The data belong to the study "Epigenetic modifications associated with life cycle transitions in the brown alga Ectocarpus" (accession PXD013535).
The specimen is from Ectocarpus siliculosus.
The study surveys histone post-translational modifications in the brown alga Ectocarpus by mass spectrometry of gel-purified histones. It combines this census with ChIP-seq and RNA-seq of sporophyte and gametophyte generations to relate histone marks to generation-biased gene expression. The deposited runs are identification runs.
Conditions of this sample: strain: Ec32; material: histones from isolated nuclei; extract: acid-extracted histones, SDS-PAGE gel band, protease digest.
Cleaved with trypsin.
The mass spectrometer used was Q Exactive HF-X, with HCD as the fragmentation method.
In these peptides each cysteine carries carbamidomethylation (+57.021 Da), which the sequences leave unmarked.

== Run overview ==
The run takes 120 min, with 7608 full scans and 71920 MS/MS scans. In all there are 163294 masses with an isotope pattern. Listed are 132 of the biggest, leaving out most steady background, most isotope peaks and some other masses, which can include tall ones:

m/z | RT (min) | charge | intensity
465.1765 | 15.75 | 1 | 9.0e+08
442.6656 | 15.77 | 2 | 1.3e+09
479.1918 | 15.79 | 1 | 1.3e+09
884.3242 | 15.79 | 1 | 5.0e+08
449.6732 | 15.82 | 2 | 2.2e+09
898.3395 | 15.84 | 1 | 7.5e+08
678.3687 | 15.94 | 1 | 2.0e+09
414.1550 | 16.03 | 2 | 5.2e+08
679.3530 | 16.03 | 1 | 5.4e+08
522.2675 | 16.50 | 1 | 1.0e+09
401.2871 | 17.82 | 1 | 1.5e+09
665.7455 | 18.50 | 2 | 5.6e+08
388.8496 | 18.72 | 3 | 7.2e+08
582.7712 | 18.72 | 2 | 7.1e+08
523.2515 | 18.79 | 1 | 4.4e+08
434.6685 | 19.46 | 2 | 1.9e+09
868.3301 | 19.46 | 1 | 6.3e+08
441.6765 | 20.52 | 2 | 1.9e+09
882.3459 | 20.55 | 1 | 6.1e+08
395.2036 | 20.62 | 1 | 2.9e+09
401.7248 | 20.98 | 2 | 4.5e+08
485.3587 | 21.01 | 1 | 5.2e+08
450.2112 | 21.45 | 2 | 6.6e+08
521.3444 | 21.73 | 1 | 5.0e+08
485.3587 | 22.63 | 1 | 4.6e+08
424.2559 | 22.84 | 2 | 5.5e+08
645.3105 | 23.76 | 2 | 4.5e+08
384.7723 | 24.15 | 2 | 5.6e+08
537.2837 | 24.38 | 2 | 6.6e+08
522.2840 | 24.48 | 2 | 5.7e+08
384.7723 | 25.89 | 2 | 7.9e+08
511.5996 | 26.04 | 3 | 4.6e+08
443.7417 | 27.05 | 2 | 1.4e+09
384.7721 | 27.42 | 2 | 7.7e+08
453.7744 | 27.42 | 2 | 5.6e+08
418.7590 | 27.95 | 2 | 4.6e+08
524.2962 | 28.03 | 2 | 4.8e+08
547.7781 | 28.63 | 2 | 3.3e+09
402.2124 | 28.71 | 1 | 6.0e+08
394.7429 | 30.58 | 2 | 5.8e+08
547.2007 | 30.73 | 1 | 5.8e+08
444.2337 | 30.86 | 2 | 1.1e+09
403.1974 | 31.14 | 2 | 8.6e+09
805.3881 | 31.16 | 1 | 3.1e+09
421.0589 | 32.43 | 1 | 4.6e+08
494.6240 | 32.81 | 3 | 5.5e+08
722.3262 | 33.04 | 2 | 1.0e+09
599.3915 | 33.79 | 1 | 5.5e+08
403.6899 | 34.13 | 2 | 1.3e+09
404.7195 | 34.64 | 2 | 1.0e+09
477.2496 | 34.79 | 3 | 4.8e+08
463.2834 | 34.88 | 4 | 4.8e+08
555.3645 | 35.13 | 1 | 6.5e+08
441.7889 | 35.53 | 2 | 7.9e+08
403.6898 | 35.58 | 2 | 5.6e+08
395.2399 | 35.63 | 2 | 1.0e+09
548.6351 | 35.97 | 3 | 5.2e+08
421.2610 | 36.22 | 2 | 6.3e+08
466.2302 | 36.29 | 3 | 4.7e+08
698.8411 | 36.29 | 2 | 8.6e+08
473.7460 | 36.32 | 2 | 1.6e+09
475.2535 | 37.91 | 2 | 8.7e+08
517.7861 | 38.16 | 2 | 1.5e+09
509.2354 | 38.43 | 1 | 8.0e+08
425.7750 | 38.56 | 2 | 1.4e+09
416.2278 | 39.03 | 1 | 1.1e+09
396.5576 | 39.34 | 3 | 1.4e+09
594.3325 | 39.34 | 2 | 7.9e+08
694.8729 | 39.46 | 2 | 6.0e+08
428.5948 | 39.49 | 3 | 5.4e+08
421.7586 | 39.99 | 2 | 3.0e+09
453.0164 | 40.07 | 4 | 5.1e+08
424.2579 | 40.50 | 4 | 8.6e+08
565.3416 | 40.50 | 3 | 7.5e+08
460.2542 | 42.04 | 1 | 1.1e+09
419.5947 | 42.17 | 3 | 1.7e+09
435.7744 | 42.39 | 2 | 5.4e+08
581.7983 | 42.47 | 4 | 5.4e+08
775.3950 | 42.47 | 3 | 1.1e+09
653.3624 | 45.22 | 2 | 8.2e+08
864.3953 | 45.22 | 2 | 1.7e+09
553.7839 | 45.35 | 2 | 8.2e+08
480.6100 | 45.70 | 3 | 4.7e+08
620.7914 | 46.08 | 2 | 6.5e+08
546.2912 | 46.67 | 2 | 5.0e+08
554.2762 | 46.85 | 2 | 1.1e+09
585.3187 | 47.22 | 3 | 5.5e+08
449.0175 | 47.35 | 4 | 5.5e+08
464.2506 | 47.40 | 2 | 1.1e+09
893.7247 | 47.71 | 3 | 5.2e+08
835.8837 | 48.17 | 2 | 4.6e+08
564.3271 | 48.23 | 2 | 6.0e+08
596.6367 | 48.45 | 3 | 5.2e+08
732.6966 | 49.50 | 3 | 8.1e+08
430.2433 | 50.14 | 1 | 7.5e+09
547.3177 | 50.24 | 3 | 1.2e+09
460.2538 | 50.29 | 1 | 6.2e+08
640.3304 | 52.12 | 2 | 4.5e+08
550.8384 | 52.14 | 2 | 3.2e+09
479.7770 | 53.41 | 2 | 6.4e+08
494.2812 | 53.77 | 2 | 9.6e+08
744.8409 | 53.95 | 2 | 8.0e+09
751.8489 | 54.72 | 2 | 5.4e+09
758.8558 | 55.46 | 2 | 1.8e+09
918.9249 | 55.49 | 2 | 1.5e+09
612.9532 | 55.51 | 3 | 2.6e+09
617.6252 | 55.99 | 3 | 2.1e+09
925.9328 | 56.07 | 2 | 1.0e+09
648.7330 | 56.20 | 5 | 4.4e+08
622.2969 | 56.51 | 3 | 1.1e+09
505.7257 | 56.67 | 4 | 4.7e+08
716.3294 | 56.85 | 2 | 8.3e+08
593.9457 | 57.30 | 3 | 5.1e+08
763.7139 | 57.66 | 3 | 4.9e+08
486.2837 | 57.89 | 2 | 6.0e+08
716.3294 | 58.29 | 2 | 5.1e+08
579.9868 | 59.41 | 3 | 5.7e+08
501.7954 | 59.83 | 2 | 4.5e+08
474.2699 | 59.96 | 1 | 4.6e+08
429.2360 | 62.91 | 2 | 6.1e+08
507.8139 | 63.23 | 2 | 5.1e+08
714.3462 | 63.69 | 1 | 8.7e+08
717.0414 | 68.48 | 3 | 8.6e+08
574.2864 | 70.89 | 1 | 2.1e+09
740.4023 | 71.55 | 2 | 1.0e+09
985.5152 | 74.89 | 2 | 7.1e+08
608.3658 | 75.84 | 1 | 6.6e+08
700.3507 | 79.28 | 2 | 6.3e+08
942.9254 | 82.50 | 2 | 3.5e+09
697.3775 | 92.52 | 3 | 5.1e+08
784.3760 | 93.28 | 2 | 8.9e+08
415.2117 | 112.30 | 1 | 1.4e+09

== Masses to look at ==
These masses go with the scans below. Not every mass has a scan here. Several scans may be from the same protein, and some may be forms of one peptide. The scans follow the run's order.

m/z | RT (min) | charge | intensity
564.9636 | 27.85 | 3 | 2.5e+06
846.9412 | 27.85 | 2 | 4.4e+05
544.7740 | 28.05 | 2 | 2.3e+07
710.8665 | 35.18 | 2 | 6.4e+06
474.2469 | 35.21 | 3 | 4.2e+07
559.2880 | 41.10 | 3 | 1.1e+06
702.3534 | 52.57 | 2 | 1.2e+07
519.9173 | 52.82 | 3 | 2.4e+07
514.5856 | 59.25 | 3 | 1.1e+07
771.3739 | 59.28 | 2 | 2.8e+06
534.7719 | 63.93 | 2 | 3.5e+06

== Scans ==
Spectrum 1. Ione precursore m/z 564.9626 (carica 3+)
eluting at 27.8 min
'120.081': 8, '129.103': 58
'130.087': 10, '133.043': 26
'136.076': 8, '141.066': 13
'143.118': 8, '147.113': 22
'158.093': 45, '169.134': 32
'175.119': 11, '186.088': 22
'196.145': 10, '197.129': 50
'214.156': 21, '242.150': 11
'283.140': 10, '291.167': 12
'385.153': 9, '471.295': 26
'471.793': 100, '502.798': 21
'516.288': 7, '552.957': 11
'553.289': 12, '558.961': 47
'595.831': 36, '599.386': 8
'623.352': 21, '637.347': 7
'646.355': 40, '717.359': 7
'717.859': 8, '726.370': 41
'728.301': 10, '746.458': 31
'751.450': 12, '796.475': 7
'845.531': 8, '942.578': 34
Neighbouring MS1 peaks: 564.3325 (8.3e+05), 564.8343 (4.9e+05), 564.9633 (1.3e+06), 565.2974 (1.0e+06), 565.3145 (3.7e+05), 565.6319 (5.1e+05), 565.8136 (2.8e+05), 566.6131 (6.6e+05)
Fragment matches: 120.081 [Imm-F], 129.103 [y1-18], 130.087 [y1-17], 133.043 [Imm-C(cam)], 147.113 [y1], 214.156 [a2], 242.150 [b2], 291.167 [y3], 385.153 [b3-17], 502.798 [y10^2+], 558.961 [prec-18^3+], 595.831 [y12^2+], 623.352 [y6], 637.347 [y13-18^2+], 646.355 [y13^2+], 717.359 [y14-18^2+], 717.859 [y14-17^2+], 726.370 [y14^2+], 728.301 [b7-18], 751.450 [y7]
Possible sequences:
#1 QLCTGEGPVKGFKGSK (very high)
Source protein: Peptidyl-prolyl cis-trans isomerase (Esi_0107_0076, D7FHE4)
Likely interfering peptide: NAPVFKPVQK/2 at m/z 564.33, with 186.088 [b2], 283.140 [b3], 471.295 [y4], 599.386 [y5], 746.458 [y6], 845.531 [y7], 942.578 [y8]

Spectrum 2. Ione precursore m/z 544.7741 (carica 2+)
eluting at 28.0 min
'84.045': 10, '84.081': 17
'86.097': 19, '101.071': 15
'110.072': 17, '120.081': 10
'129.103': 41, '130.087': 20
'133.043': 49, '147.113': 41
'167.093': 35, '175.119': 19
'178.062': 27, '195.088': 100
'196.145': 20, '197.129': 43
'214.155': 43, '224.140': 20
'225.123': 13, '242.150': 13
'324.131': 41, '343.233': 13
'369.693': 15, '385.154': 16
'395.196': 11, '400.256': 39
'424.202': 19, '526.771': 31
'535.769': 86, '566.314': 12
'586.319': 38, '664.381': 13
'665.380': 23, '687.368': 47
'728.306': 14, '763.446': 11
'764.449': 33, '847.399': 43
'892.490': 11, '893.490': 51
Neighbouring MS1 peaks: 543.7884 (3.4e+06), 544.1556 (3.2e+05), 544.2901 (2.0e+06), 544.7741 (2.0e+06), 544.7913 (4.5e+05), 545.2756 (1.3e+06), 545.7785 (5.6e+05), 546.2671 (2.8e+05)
Relative to scan 1, the neutral mass is about 604.33 Da lighter. The peaks in common include that scan's b2 and y1. Moved by the same mass, divided by the ion's charge: scan 1's y14^2+ to 424.202 (y8^2+ here).
Fragment matches: 84.045 [Imm-E-18], 84.081 [Imm-K-17], 86.097 [Imm-L/I], 101.071 [a1], 129.103 [y1-18], 130.087 [y1-17], 133.043 [Imm-C(cam)], 147.113 [y1], 197.129 [internal PV], 214.155 [a2], 224.140 [b2-18], 225.123 [b2-17], 242.150 [b2], 343.233 [y3], 385.154 [b3-17], 400.256 [y4], 424.202 [y8^2+], 535.769 [prec-18^2+], 586.319 [y6], 687.368 [y7], 728.306 [b7-18], 847.399 [y8]
Possible sequences:
#1 QLCTGEGPVK (very high)
Source protein: Peptidyl-prolyl cis-trans isomerase (Esi_0107_0076, D7FHE4)

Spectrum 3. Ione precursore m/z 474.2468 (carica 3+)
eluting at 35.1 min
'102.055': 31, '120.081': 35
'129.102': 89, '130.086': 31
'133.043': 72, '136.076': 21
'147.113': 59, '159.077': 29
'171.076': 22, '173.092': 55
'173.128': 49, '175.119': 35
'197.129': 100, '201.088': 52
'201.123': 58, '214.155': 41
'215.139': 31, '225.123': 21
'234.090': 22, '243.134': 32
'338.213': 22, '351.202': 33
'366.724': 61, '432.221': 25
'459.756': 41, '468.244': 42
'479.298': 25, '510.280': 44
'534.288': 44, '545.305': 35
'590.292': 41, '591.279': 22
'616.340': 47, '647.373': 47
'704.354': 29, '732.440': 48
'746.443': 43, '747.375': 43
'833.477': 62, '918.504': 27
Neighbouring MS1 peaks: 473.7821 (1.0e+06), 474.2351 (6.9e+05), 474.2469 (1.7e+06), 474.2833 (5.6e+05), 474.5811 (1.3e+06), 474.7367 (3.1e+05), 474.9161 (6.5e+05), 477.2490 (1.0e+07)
Against scan 1, the neutral mass is about 272.15 Da lighter. Shared peaks include scan 1's y1. Shifted by that mass, divided by the ion's charge: scan 1's y6 to 351.202 (y3 here), y7 to 479.298 (y4 here), y10^2+ to 366.724 (y7^2+ here), y12^2+ to 459.756 (y9^2+ here), y13^2+ to 510.280 (y10^2+ here).
Fragment matches: 102.055 [Imm-E], 120.081 [Imm-F], 129.102 [y1-18], 130.086 [y1-17], 133.043 [Imm-C(cam)], 147.113 [y1], 214.155 [a2], 225.123 [b2-17], 338.213 [y6^2+], 351.202 [y3], 366.724 [y7^2+], 459.756 [y9^2+], 468.244 [prec-18^3+], 479.298 [y4], 510.280 [y10^2+], 590.292 [y11^2+], 732.440 [y7], 918.504 [y9]
Possible sequences:
#1 QLCTGEGPVKGFK (very high)
Source protein: Peptidyl-prolyl cis-trans isomerase (Esi_0107_0076, D7FHE4)
Likely interfering peptide: ISVLTGTQK/2 at m/z 473.78, with 201.123 [b2], 534.288 [y5], 647.373 [y6], 746.443 [y7], 833.477 [y8]

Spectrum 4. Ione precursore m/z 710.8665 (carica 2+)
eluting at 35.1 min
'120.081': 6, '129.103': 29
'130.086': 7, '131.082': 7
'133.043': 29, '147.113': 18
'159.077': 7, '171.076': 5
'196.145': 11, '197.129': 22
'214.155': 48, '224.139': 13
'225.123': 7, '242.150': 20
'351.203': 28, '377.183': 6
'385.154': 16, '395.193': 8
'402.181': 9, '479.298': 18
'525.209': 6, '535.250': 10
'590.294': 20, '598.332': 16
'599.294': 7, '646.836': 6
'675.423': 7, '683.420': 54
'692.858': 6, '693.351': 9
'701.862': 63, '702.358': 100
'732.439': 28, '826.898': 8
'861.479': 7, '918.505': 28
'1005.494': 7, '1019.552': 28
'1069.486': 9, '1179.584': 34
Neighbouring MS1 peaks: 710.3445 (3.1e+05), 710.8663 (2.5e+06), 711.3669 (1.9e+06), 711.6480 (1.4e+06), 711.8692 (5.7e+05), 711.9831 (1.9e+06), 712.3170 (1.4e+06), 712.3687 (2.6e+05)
The same neutral mass as scan 3, in a different charge state and at about the same time. The peaks in common include that scan's y1, y3, y4, y7, y9 and y11^2+.
Fragment matches: 120.081 [Imm-F], 129.103 [y1-18], 130.086 [y1-17], 131.082 [internal TG-28], 133.043 [Imm-C(cam)], 147.113 [y1], 159.077 [internal TG], 197.129 [internal PV], 214.155 [a2], 224.139 [b2-18], 225.123 [b2-17], 242.150 [b2], 351.203 [y3], 385.154 [b3-17], 402.181 [b3], 479.298 [y4], 590.294 [y11^2+], 646.836 [y12^2+], 675.423 [y6], 701.862 [prec-18^2+], 702.358 [prec-17^2+], 732.439 [y7], 861.479 [y8], 918.505 [y9], 1019.552 [y10], 1179.584 [y11]
Possible sequences:
#1 QLCTGEGPVKGFK (very high)
Source protein: Peptidyl-prolyl cis-trans isomerase (Esi_0107_0076, D7FHE4)

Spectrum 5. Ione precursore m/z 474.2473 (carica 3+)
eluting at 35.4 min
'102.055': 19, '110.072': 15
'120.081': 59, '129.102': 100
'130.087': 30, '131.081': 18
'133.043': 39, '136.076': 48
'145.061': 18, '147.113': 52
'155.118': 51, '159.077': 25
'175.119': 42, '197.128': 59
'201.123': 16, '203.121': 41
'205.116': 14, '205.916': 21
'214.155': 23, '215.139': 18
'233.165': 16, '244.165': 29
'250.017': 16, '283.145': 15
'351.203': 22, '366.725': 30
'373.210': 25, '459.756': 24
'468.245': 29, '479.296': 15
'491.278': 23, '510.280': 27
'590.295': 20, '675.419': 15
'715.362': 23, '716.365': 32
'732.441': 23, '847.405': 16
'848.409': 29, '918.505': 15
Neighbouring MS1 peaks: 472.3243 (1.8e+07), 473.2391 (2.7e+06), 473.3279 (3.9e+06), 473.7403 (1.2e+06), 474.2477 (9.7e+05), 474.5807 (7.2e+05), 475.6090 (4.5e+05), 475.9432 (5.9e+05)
Same precursor as scan 3 and at about the same time. Recurring here: that scan's y3, y4, y7, y7^2+, y9, y9^2+, y10^2+ and y11^2+.
Fragment matches: 102.055 [Imm-E], 120.081 [Imm-F], 129.102 [y1-18], 130.087 [y1-17], 133.043 [Imm-C(cam)], 147.113 [y1], 214.155 [a2], 351.203 [y3], 366.725 [y7^2+], 459.756 [y9^2+], 468.245 [prec-18^3+], 479.296 [y4], 510.280 [y10^2+], 590.295 [y11^2+], 675.419 [y6], 732.441 [y7], 918.505 [y9]
Possible sequences:
#1 QLCTGEGPVKGFK (very high)
Source protein: Peptidyl-prolyl cis-trans isomerase (Esi_0107_0076, D7FHE4)

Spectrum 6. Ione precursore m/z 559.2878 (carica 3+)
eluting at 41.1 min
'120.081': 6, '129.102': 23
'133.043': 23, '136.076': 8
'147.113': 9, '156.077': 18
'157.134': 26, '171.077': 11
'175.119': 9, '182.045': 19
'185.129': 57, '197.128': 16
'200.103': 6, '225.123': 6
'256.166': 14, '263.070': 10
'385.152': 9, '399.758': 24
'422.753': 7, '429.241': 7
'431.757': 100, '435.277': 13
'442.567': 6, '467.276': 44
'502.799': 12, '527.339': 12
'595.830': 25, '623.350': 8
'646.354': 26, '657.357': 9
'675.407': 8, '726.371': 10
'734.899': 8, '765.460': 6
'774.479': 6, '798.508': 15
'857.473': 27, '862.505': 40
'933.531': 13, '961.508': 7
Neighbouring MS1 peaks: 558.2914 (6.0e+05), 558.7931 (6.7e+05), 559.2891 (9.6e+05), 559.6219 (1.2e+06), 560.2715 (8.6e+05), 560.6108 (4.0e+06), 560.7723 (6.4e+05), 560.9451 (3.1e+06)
Compared with scan 1, this peptide measures about 17.02 Da lighter. The peaks in common include that scan's y1, y6, y10^2+, y12^2+, y13^2+ and y14^2+. Moved by the same mass: scan 1's b2 to 225.123.
Fragment matches: 120.081 [Imm-F], 129.102 [y1-18], 133.043 [Imm-C(cam)], 147.113 [y1], 197.128 [a2], 225.123 [b2], 385.152 [b3], 502.799 [y10^2+], 595.830 [y12^2+], 623.350 [y6], 646.354 [y13^2+], 726.371 [y14^2+]
Possible sequences:
#1 (pyro)-QLCTGEGPVKGFKGSK (high)
Source protein: Peptidyl-prolyl cis-trans isomerase (Esi_0107_0076, D7FHE4)

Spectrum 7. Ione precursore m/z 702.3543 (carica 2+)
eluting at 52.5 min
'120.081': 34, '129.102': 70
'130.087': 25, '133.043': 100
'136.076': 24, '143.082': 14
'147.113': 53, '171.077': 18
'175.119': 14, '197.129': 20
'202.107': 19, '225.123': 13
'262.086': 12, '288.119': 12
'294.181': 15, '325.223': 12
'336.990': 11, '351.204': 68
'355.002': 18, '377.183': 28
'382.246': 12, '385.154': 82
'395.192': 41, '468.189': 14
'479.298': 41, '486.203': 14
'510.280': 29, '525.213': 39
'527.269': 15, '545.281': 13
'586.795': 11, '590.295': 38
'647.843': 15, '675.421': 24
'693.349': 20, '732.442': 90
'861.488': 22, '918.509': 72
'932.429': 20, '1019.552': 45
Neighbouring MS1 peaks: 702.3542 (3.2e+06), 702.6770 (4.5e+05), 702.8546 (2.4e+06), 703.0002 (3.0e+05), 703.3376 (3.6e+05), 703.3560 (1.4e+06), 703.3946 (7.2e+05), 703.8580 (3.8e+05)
Compared with scan 4, the neutral mass is about 17.02 Da lighter. The peaks in common include scan 4's y3, y4, y6, y7, y8, y9, y10 and y11^2+. Shifted by that mass: that scan's b2 to 225.123, b3 to 385.154.
Fragment matches: 120.081 [Imm-F], 129.102 [y1-18], 130.087 [y1-17], 133.043 [Imm-C(cam)], 147.113 [y1], 197.129 [a2], 225.123 [b2], 262.086 [internal CT], 288.119 [internal TGE], 294.181 [y2], 325.223 [internal PVK], 351.204 [y3], 382.246 [internal GPVK], 385.154 [b3], 468.189 [b4-18], 479.298 [y4], 486.203 [b4], 510.280 [y10^2+], 525.213 [b5-18], 590.295 [y11^2+], 675.421 [y6], 693.349 [prec-18^2+], 732.442 [y7], 861.488 [y8], 918.509 [y9], 1019.552 [y10]
Possible sequences:
#1 (pyro)-QLCTGEGPVKGFK (very high)
Source protein: Peptidyl-prolyl cis-trans isomerase (Esi_0107_0076, D7FHE4)

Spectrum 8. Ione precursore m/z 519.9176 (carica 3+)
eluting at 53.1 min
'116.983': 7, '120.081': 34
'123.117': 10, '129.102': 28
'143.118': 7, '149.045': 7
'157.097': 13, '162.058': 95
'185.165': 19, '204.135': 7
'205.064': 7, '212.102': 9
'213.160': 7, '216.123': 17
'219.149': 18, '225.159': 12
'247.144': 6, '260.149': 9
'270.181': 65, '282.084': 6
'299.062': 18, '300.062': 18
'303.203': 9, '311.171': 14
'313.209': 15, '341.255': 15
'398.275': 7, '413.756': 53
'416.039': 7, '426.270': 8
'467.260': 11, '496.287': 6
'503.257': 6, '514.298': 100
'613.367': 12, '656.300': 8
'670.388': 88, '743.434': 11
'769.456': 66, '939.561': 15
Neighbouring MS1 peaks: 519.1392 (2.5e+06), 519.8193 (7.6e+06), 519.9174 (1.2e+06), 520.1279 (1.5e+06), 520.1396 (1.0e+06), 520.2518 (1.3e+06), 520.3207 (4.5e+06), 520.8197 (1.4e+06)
Fragment matches: no assignments
Possible sequences: no peptide assigned

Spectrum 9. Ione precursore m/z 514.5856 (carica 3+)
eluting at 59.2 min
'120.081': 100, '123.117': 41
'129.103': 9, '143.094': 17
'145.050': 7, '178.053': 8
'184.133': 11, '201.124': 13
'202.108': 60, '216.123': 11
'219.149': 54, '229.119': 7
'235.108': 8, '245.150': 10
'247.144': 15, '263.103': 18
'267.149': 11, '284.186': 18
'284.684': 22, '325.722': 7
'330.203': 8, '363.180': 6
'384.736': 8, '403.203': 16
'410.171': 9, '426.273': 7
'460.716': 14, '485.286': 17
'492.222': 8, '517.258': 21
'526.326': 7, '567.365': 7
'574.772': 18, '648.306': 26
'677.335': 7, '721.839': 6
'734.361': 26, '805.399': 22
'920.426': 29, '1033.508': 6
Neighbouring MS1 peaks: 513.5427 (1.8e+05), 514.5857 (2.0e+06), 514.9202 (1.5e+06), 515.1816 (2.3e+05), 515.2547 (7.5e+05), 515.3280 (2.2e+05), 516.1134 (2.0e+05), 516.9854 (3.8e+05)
Fragment matches: 120.081 [Imm-F], 201.124 [internal DI-28], 219.149 [a2], 229.119 [internal DI], 235.108 [internal FD-28], 247.144 [b2], 263.103 [internal FD], 363.180 [y3], 403.203 [y8^2+], 410.171 [internal FFD], 460.716 [y9^2+], 492.222 [y4], 517.258 [y10^2+], 574.772 [y11^2+], 648.306 [y12^2+], 677.335 [y6], 721.839 [y13^2+], 734.361 [y7], 805.399 [y8], 920.426 [y9], 1033.508 [y10]
Possible sequences:
#1 VFFDIDAGGKEMGR (very high)
Source protein: Peptidyl-prolyl cis-trans isomerase (Esi_0107_0076, D7FHE4)

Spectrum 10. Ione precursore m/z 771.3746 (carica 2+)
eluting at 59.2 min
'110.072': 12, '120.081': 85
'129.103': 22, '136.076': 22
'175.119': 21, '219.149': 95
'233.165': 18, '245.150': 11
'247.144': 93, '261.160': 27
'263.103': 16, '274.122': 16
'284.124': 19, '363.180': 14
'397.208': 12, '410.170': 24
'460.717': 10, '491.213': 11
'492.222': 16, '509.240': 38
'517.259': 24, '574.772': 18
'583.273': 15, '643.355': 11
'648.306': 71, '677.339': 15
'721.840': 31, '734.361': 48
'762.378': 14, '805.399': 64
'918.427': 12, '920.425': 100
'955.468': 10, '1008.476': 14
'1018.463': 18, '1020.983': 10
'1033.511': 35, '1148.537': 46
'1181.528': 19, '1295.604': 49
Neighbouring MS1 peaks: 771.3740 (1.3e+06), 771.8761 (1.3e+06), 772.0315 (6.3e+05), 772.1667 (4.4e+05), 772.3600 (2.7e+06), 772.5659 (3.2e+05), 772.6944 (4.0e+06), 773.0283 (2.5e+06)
The same neutral mass as scan 9, in a different charge state and at about the same time. The peaks in common include that scan's y8, y9, y9^2+, y10, y10^2+, y11^2+, y12^2+ and y13^2+.
Fragment matches: 120.081 [Imm-F], 175.119 [y1], 219.149 [a2], 247.144 [b2], 263.103 [internal FD], 363.180 [y3], 410.170 [internal FFD], 460.717 [y9^2+], 491.213 [internal FDID], 492.222 [y4], 509.240 [b4], 517.259 [y10^2+], 574.772 [y11^2+], 648.306 [y12^2+], 677.339 [y6], 721.840 [y13^2+], 734.361 [y7], 805.399 [y8], 920.425 [y9], 1033.511 [y10], 1148.537 [y11], 1295.604 [y12]
Possible sequences:
#1 VFFDIDAGGKEMGR (very high)
Source protein: Peptidyl-prolyl cis-trans isomerase (Esi_0107_0076, D7FHE4)

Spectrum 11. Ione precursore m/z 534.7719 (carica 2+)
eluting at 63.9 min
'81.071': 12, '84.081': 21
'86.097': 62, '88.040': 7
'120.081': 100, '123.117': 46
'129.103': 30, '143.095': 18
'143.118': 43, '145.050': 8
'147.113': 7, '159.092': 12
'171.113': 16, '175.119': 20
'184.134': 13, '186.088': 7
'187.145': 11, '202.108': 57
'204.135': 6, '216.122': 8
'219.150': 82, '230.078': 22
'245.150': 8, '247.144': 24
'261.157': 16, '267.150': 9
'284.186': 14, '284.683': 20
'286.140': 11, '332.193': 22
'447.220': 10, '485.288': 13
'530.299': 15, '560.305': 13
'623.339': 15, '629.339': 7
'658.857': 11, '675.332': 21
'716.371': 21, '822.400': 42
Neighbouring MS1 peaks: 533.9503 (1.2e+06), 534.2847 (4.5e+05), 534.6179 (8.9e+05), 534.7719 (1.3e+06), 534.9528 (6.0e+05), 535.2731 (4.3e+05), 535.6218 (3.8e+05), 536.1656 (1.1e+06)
Against scan 10, this peptide measures about 473.21 Da lighter. Shared peaks include scan 10's b2. Moved by the same mass: that scan's y6 to 204.135 (y2 here), y7 to 261.157 (y3 here), y8 to 332.193 (y4 here), y9 to 447.220 (y5 here), y10 to 560.305 (y6 here).
Fragment matches: 84.081 [Imm-K-17], 86.097 [Imm-L/I], 88.040 [Imm-D], 120.081 [Imm-F], 129.103 [y1-18], 147.113 [y1], 186.088 [internal AGG], 204.135 [y2], 219.150 [a2], 247.144 [b2], 261.157 [y3], 332.193 [y4], 447.220 [y5], 560.305 [y6], 675.332 [y7], 822.400 [y8]
Possible sequences:
#1 VFFDIDAGGK (very high)
Source protein: Peptidyl-prolyl cis-trans isomerase (Esi_0107_0076, D7FHE4)

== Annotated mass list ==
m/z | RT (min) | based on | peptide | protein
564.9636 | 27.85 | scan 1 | QLCTGEGPVKGFKGSK | Peptidyl-prolyl cis-trans isomerase (D7FHE4)
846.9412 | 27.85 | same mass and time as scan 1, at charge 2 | QLCTGEGPVKGFKGSK | Peptidyl-prolyl cis-trans isomerase (D7FHE4)
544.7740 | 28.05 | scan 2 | QLCTGEGPVK | Peptidyl-prolyl cis-trans isomerase (D7FHE4)
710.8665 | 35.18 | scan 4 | QLCTGEGPVKGFK | Peptidyl-prolyl cis-trans isomerase (D7FHE4)
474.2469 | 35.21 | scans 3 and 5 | QLCTGEGPVKGFK | Peptidyl-prolyl cis-trans isomerase (D7FHE4)
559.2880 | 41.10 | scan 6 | (pyro)-QLCTGEGPVKGFKGSK | Peptidyl-prolyl cis-trans isomerase (D7FHE4)
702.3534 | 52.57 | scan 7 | (pyro)-QLCTGEGPVKGFK | Peptidyl-prolyl cis-trans isomerase (D7FHE4)
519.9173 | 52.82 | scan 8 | unassigned | -
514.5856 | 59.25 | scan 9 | VFFDIDAGGKEMGR | Peptidyl-prolyl cis-trans isomerase (D7FHE4)
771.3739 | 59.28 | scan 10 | VFFDIDAGGKEMGR | Peptidyl-prolyl cis-trans isomerase (D7FHE4)
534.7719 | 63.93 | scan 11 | VFFDIDAGGK | Peptidyl-prolyl cis-trans isomerase (D7FHE4)

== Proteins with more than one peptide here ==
- Scans 1, 2, 3, 4, 5, 6, 7, 9, 10 and 11: 5 peptides of Peptidyl-prolyl cis-trans isomerase (Esi_0107_0076, D7FHE4). These scans cover residues 21-34 and 53-68 of its 180 residues.